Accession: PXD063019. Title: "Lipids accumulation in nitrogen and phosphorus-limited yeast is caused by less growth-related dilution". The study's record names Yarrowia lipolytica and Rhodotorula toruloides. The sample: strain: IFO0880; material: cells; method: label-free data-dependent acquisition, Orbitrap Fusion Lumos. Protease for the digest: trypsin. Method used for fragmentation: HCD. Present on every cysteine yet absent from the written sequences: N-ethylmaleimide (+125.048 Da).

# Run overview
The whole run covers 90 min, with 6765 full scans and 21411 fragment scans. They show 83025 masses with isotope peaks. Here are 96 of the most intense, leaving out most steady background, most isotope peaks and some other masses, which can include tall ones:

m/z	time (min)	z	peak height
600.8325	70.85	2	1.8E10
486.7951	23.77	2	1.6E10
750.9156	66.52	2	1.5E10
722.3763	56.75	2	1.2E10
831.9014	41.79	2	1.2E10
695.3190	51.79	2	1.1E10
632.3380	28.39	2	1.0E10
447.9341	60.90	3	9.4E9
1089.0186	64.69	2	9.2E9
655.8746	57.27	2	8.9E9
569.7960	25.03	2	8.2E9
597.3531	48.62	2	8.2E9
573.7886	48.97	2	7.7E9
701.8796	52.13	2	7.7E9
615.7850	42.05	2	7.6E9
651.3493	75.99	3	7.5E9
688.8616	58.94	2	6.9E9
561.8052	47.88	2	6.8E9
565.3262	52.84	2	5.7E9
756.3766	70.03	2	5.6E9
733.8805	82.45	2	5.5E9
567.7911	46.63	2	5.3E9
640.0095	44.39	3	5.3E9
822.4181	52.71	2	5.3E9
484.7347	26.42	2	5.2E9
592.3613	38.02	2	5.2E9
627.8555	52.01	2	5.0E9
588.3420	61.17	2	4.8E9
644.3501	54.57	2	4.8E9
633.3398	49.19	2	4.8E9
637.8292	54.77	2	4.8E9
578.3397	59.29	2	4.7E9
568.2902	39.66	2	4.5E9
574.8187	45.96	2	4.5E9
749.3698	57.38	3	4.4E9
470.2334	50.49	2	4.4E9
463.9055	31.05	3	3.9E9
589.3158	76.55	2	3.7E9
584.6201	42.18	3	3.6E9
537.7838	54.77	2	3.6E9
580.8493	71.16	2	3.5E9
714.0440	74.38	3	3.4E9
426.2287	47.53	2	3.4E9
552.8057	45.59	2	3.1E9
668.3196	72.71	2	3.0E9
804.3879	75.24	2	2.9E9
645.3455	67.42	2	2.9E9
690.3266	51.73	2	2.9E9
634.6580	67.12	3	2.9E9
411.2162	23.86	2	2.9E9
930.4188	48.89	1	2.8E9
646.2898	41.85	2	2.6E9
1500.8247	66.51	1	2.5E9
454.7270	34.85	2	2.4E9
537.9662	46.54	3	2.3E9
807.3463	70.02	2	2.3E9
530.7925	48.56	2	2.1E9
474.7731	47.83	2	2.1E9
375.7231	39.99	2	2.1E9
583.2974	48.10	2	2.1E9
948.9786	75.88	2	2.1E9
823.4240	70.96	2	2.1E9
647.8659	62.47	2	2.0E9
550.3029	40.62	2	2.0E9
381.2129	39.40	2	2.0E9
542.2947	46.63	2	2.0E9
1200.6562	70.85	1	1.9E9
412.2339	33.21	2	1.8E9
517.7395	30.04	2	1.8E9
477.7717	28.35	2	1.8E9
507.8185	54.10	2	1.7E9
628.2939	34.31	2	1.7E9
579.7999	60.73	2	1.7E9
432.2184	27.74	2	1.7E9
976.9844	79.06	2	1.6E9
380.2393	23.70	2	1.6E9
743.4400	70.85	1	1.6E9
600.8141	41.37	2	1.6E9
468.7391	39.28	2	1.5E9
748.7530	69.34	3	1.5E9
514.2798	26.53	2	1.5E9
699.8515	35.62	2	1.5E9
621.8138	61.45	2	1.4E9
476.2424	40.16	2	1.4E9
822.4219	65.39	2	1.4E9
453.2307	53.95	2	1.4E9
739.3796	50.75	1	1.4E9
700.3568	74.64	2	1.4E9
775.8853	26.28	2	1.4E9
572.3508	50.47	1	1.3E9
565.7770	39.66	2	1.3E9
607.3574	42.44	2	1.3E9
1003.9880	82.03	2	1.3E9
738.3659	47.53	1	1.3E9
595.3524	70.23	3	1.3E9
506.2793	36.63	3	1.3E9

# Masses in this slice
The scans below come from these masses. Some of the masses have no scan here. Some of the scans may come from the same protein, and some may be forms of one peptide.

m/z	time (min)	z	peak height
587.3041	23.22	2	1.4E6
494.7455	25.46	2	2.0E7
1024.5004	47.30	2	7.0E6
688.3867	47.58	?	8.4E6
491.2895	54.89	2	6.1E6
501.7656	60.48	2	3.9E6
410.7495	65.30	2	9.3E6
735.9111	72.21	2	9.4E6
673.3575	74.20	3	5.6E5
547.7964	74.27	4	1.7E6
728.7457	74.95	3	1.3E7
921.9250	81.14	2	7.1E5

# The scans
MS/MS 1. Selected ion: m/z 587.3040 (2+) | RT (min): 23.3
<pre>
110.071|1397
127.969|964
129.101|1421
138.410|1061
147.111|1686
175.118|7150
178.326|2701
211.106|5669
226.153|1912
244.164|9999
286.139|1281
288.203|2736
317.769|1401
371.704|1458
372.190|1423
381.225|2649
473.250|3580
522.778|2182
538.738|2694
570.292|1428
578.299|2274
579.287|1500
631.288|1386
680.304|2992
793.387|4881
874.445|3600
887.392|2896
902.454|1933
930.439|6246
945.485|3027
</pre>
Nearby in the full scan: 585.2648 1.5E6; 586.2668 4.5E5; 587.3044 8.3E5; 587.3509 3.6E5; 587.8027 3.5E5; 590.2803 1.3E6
Interpretation: [Acetyl]-SVADQHLHPK
Assignment confidence: strong
Fragment ions: 244.164 (y2); 930.439 (b8); 211.106 (b2-H2O); 793.387 (b7); 874.445 (y7); 473.250 (y8++); 945.485 (y8); 680.304 (b6); 381.225 (y3); 578.299 (parent-H2O++); 522.778 (y9++); 226.153 (y2-H2O); 147.111 (y1); 371.704 (y6-NH3++); 129.101 (y1-H2O); 110.071 (Imm-H); 286.139 (internal VAD)

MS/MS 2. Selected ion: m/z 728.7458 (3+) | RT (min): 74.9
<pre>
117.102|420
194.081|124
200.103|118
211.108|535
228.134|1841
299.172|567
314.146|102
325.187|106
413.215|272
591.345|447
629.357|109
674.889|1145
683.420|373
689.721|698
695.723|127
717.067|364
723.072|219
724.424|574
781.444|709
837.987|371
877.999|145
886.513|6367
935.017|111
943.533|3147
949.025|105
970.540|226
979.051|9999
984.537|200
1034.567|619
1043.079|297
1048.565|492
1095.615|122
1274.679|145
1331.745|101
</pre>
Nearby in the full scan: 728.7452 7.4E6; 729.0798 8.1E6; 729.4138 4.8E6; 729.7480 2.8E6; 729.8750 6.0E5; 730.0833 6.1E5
Interpretation: VQANPLNVPRPSLDILNAPR
Assignment confidence: very strong
Fragment ions: 979.051 (y18++); 886.513 (y16++); 943.533 (y17++); 228.134 (b2); 674.889 (y12++); 781.444 (y14++); 1034.567 (y19-NH3++); 724.424 (y13++); 299.172 (b3); 211.108 (b2-NH3); 683.420 (y6); 837.987 (y15++); 1043.079 (y19++); 413.215 (b4); 970.540 (y18-NH3++); 723.072 (parent-NH3+++); 877.999 (y16-NH3++); 695.723 (y19+++); 1095.615 (y10); 200.103 (internal QA); 935.017 (y17-NH3++); 629.357 (y17+++); 325.187 (internal NPL); 314.146 (internal QAN); 1331.745 (y12-NH3)

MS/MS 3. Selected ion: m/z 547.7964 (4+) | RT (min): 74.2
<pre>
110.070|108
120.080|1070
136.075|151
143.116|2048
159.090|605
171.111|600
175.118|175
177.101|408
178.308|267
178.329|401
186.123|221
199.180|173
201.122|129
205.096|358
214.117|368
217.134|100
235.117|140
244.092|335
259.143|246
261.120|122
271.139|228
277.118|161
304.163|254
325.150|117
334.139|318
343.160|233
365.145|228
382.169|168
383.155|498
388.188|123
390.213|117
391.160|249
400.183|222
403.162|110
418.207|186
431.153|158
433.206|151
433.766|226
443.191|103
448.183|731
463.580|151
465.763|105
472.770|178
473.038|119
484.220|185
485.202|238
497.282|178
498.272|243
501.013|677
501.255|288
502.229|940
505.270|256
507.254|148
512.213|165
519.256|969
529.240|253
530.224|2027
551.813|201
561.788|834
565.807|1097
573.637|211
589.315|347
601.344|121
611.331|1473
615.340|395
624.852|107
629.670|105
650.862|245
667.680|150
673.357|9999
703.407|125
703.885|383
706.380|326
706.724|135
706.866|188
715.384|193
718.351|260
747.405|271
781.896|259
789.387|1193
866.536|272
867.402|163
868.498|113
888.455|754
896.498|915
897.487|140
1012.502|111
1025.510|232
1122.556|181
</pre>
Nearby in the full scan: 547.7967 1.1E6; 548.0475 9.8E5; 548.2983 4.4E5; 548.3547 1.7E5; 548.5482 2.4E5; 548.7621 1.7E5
Interpretation: AVWLRPETLPHVAEWVER
Assignment confidence: very strong
Fragment ions: 673.357 (y16+++); 143.116 (a2); 611.331 (y15+++); 789.387 (y6); 561.788 (y9++); 888.455 (y7); 159.090 (Imm-W); 171.111 (b2); 589.315 (y4); 706.380 (y17+++); 718.351 (y5); 781.896 (y13++); 505.270 (y16++++); 304.163 (y2); 650.862 (b11++); 1025.510 (y8); 573.637 (y14+++); 1122.556 (y9); 175.118 (y1); 235.117 (internal PH); 110.070 (Imm-H)

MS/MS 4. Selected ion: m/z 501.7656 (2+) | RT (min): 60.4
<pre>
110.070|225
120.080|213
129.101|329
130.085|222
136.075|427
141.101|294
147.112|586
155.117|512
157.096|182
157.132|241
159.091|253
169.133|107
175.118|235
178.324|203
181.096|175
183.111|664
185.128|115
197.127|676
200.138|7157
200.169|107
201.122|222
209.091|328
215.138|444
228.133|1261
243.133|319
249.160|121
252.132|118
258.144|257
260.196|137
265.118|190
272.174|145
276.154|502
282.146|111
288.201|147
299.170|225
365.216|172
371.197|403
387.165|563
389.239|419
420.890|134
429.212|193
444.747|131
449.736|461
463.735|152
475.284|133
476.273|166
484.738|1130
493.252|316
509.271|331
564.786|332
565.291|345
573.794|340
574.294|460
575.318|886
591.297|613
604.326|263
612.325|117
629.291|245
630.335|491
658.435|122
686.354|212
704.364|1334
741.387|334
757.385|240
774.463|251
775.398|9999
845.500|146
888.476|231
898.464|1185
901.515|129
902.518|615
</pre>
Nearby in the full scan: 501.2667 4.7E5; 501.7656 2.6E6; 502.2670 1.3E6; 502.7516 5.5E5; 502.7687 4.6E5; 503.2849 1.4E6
Interpretation: NIAEWLEK
Assignment confidence: very strong
Fragment ions: 775.398 (y6); 200.138 (a2); 704.364 (y5); 228.133 (b2); 575.318 (y4); 147.112 (y1); 387.165 (internal AEW); 276.154 (y2); 215.138 (internal LE-CO); 389.239 (y3); 129.101 (y1-H2O); 243.133 (internal LE); 493.252 (parent-NH3++); 258.144 (y2-H2O); 159.091 (Imm-W); 157.132 (internal IA-CO); 757.385 (y6-H2O); 888.476 (y7); 299.170 (b3); 130.085 (y1-NH3); 686.354 (y5-H2O); 429.212 (internal EWL); 444.747 (y7++); 185.128 (internal IA); 282.146 (b3-NH3)

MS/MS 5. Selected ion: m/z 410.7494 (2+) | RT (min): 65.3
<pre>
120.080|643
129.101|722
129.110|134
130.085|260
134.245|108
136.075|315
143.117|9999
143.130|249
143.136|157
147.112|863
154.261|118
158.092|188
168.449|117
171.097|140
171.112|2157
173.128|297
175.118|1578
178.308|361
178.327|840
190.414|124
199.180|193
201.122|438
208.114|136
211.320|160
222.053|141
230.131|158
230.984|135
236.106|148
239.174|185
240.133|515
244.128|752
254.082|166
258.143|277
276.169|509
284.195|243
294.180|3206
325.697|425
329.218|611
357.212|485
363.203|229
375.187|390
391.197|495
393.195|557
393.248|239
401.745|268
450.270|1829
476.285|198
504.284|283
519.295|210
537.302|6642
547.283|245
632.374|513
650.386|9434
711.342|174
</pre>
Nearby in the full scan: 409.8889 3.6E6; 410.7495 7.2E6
Interpretation: GLLSGVFK
Assignment confidence: strong
Fragment ions: 143.117 (a2); 650.386 (y6); 537.302 (y5); 294.180 (y2); 171.112 (b2); 450.270 (y4); 147.112 (y1); 244.128 (internal SGV); 129.101 (y1-H2O); 120.080 (Imm-F); 240.133 (internal LSG-H2O); 632.374 (y6-H2O); 276.169 (y2-H2O); 391.197 (internal SGVF); 357.212 (internal LSGV); 201.122 (internal LS); 325.697 (y6++); 173.128 (internal LS-CO); 258.143 (internal LSG); 401.745 (parent-H2O++); 130.085 (y1-NH3); 284.195 (b3); 393.248 (y3); 519.295 (y5-H2O)

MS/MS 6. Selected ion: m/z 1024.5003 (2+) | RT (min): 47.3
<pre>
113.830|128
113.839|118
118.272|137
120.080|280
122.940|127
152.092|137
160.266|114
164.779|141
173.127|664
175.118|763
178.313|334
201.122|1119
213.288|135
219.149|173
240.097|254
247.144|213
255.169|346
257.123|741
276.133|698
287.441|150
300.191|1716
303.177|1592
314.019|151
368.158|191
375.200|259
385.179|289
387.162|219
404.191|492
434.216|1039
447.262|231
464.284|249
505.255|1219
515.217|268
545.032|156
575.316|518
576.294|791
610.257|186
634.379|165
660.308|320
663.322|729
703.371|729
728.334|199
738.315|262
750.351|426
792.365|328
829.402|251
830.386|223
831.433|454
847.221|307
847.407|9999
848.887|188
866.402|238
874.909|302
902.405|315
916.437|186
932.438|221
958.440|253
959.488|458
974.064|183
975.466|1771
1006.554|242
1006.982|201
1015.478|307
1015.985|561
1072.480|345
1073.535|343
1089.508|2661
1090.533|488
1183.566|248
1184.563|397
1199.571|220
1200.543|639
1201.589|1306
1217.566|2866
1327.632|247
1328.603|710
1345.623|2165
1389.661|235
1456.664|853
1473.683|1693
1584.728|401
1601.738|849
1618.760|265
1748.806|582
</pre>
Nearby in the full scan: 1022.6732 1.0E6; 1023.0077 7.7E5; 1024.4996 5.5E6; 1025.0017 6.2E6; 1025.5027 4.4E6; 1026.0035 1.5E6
Interpretation: SLVFQQQQNQPSSAAMGAR
Assignment confidence: very strong
Fragment ions: 847.407 (y9); 1217.566 (y12); 1089.508 (y11); 1345.623 (y13); 975.466 (y10); 300.191 (b3); 1473.683 (y14); 303.177 (y3); 1201.589 (b10); 505.255 (y5); 201.122 (b2); 434.216 (y4); 1456.664 (y14-NH3); 1601.738 (y15); 576.294 (y6); 175.118 (y1); 257.123 (internal QQ); 663.322 (y7); 703.371 (b6); 1328.603 (y13-NH3); 276.133 (internal FQ); 173.127 (a2); 1200.543 (y12-NH3); 1748.806 (y16); 1015.985 (parent-NH3++); 575.316 (b5); 404.191 (internal FQQ); 959.488 (b8); 831.433 (b7); 750.351 (y8); 1184.563 (b10-NH3); 1072.480 (y11-NH3); 1073.535 (b9); 792.365 (y15-H2O++); 874.909 (y16++); 385.179 (internal QQQ); 120.080 (Imm-F); 375.200 (internal VFQ); 958.440 (y10-NH3); 829.402 (y9-H2O); 866.402 (y16-NH3++); 447.262 (b4); 830.386 (y9-NH3); 247.144 (internal VF); 728.334 (y14-H2O++); 219.149 (internal VF-CO)

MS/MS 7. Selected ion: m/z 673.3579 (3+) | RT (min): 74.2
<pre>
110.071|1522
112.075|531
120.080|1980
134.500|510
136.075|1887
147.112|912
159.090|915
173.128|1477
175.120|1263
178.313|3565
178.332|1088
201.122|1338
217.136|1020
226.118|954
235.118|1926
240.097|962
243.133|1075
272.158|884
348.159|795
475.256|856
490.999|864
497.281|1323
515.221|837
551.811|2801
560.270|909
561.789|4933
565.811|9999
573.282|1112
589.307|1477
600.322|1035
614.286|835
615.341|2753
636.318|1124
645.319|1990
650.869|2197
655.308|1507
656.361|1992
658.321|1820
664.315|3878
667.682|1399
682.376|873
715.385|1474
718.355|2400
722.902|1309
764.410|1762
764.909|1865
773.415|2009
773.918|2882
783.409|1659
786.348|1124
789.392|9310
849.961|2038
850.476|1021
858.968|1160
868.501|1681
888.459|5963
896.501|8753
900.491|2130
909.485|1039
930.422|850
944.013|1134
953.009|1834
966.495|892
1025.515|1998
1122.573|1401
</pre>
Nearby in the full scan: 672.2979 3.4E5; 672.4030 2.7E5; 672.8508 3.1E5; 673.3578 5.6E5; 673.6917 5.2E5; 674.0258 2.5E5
Compared with scan 3, the neutral mass is about 170.10 Da lighter. The peaks in common include scan 3's y1, y4, y5, y6, y7, y8, y9 and y9++. Shifted by that mass, divided by the ion's charge: scan 3's b11++ to 565.811 (b9++ here).
Interpretation: WLRPETLPHVAEWVER
Assignment confidence: very strong
Fragment ions: 565.811 (b9++); 789.392 (y6); 896.501 (b7); 888.459 (y7); 561.789 (y9++); 615.341 (b10++); 718.355 (y5); 650.869 (b11++); 1025.515 (y8); 235.118 (internal PH); 868.501 (a7); 110.071 (Imm-H); 589.307 (y4); 715.385 (b12++); 1122.573 (y9); 667.682 (parent-NH3+++); 497.281 (b8++); 175.120 (y1); 159.090 (Imm-W)

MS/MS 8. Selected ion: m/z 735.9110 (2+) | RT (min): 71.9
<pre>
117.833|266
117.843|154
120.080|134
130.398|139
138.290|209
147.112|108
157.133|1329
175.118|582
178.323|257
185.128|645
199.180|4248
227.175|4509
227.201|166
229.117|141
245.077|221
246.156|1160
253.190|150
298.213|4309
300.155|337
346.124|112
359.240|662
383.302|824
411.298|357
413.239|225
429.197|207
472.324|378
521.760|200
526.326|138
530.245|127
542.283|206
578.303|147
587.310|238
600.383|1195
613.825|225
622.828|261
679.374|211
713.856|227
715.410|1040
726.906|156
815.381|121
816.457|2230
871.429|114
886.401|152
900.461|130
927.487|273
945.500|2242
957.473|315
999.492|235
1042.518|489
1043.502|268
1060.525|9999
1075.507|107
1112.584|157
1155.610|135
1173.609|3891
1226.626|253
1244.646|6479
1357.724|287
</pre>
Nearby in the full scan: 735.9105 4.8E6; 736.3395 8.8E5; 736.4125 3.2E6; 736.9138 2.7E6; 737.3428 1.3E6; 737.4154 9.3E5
Interpretation: LLAIDETDQLIAR
Assignment confidence: very strong
Fragment ions: 1060.525 (y9); 1244.646 (y11); 227.175 (b2); 298.213 (b3); 199.180 (a2); 1173.609 (y10); 945.500 (y8); 816.457 (y7); 157.133 (internal LA-CO); 600.383 (y5); 246.156 (y2); 715.410 (y6); 383.302 (a4); 359.240 (y3); 185.128 (internal LA); 175.118 (y1); 1042.518 (y9-H2O); 472.324 (y4); 411.298 (b4); 300.155 (internal AID); 1357.724 (y12); 927.487 (y8-H2O); 1043.502 (y9-NH3); 622.828 (y11++); 587.310 (y10++); 999.492 (b9); 613.825 (y11-H2O++); 413.239 (internal LAID); 245.077 (internal DE); 679.374 (y12++); 429.197 (internal AIDE); 521.760 (y9-H2O++); 1112.584 (b10); 726.906 (parent-H2O++); 578.303 (y10-H2O++); 229.117 (internal ID); 526.326 (b5); 1155.610 (y10-H2O); 346.124 (internal DET)

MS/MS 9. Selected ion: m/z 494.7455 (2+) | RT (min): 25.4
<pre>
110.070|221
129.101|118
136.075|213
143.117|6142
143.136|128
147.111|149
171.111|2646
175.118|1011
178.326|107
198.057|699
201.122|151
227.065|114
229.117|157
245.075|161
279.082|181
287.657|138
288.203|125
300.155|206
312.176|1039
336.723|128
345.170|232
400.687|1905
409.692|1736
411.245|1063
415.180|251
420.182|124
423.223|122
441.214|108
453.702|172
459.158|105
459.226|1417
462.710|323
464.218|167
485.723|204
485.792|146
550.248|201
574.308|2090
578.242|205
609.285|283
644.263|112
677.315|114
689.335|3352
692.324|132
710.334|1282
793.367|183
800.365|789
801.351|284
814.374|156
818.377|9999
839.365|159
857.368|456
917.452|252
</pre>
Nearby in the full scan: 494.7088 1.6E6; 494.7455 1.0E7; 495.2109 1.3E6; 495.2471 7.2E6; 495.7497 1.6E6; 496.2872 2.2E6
Interpretation: AVEDYVHR
Assignment confidence: very strong
Fragment ions: 818.377 (y6); 143.117 (a2); 689.335 (y5); 171.111 (b2); 574.308 (y4); 400.687 (y6-H2O++); 409.692 (y6++); 459.226 (y7++); 411.245 (y3); 312.176 (y2); 175.118 (y1); 800.365 (y6-H2O); 801.351 (y6-NH3); 917.452 (y7); 415.180 (b4); 345.170 (y5++); 110.070 (Imm-H); 136.075 (Imm-Y); 300.155 (b3); 578.242 (b5); 550.248 (a5); 245.075 (internal ED); 229.117 (internal VE); 814.374 (b7); 201.122 (internal VE-CO); 287.657 (y4++); 227.065 (internal ED-H2O); 677.315 (b6)
Probable second peptide in the scan: MM[Oxidation]TGEFEK (2+, m/z 494.71): 147.111 (y1); 279.082 (b2); 423.223 (y3); 609.285 (y5); 710.334 (y6); 857.368 (y7)

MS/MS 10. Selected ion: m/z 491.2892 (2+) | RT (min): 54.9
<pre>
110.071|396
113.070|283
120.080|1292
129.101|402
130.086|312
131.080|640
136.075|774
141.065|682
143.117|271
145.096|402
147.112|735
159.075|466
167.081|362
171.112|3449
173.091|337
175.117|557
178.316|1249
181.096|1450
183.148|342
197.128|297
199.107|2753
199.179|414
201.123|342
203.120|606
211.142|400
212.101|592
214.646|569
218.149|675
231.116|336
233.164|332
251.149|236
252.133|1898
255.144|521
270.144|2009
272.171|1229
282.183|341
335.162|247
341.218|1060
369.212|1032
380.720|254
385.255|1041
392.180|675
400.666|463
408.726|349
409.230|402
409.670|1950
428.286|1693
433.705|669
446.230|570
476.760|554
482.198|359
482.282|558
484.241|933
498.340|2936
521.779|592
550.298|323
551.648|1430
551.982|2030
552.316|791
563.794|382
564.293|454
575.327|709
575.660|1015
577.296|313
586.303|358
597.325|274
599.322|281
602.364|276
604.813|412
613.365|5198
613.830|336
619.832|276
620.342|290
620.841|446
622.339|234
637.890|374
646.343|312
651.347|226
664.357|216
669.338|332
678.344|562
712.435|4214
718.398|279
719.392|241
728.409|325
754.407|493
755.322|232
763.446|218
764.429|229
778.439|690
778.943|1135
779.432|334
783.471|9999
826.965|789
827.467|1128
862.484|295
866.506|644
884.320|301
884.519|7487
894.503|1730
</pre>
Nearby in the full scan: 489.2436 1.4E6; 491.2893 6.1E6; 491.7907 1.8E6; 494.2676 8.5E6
Interpretation: PTAVDILPR
Assignment confidence: very strong
Fragment ions: 783.471 (y7); 884.519 (y8); 613.365 (y5); 712.435 (y6); 171.112 (a2); 498.340 (y4); 199.107 (b2); 270.144 (b3); 252.133 (b3-H2O); 181.096 (b2-H2O); 272.171 (y2); 341.218 (a4); 385.255 (y3); 369.212 (b4); 484.241 (b5); 866.506 (y8-H2O); 482.282 (parent-H2O++); 175.117 (y1); 255.144 (y2-NH3); 145.096 (internal TA-CO); 211.142 (internal LP); 183.148 (internal LP-CO); 173.091 (internal TA); 597.325 (b6)

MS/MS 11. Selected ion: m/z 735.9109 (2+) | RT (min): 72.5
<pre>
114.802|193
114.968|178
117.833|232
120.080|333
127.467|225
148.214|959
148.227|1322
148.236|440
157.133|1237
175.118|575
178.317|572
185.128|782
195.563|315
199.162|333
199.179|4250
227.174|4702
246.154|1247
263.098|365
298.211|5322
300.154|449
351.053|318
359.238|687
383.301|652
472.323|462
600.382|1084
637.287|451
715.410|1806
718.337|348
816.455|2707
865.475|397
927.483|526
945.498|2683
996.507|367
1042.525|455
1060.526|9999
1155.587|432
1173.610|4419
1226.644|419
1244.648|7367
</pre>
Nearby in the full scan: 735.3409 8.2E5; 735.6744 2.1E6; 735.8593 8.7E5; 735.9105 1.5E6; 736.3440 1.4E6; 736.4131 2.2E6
Same precursor as scan 8. Shared peaks include scan 8's y4, y5, y6, y7, y8, y9, y10 and y11.
Interpretation: LLAIDETDQLIAR
Assignment confidence: very strong
Fragment ions: 1060.526 (y9); 1244.648 (y11); 298.211 (b3); 227.174 (b2); 1173.610 (y10); 199.179 (a2); 816.455 (y7); 945.498 (y8); 715.410 (y6); 246.154 (y2); 157.133 (internal LA-CO); 600.382 (y5); 185.128 (internal LA); 359.238 (y3); 175.118 (y1); 927.483 (y8-H2O); 472.323 (y4); 1042.525 (y9-H2O); 300.154 (internal AID); 1155.587 (y10-H2O); 1226.644 (y11-H2O)

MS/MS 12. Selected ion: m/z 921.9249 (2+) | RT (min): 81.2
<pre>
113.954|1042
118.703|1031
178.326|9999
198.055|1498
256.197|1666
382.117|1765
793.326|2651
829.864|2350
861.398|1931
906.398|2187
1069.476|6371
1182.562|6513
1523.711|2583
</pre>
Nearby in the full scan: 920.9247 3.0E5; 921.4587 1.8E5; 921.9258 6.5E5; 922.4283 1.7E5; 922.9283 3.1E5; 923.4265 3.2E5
Interpretation: STMGGNILYLCGM[Oxidation]VDK
Assignment confidence: strong
Fragment ions: 1182.562 (y9); 1069.476 (y8); 793.326 (y6); 1523.711 (y13); 906.398 (y7)

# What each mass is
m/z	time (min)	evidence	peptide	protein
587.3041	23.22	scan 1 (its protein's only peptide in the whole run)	[Acetyl]-SVADQHLHPK	Uncharacterized protein (A0A2S9ZZI2) (rests on one peptide)
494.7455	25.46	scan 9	AVEDYVHR	RNA helicase (A0A0K3CK05)
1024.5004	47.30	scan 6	SLVFQQQQNQPSSAAMGAR	RNA helicase (A0A0K3CK05)
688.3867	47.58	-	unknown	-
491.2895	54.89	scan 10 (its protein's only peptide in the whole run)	PTAVDILPR	BY PROTMAP: gi|342319914|gb|EGU11859.1| Membrane protein [Rhodotorula glutinis ATCC 204091] (A0A0K3CDC5) (rests on one peptide)
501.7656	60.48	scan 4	NIAEWLEK	Glutathione S-transferase (A0A0K3C7D6)
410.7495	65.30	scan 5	GLLSGVFK	Ribosome 60S biogenesis N-terminal-domain containing protein (A0A0K3CKV2)
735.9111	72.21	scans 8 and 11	LLAIDETDQLIAR	RNA helicase (A0A0K3CK05)
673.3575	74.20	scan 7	WLRPETLPHVAEWVER	Glutathione S-transferase (A0A0K3C7D6)
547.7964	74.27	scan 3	AVWLRPETLPHVAEWVER	Glutathione S-transferase (A0A0K3C7D6)
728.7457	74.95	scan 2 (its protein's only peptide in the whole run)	VQANPLNVPRPSLDILNAPR	MDM34 (rests on one peptide)
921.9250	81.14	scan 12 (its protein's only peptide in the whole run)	STMGGNILYLCGM[Oxidation]VDK	Eukaryotic peptide chain release factor GTP-binding subunit (A0A2T0A2M1) (rests on one peptide)

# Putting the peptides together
- Scans 3, 4 and 7: 3 peptides of Glutathione S-transferase (FGENESH: predicted gene_1.453, A0A0K3C7D6). These scans cover residues 78-85 and 231-248 of its 267 residues.
- Scans 6, 8, 9 and 11: 3 peptides of RNA helicase (FGENESH: predicted gene_6.329, A0A0K3CK05). These scans cover residues 311-329, 730-742 and 1004-1011 of its 1057 residues.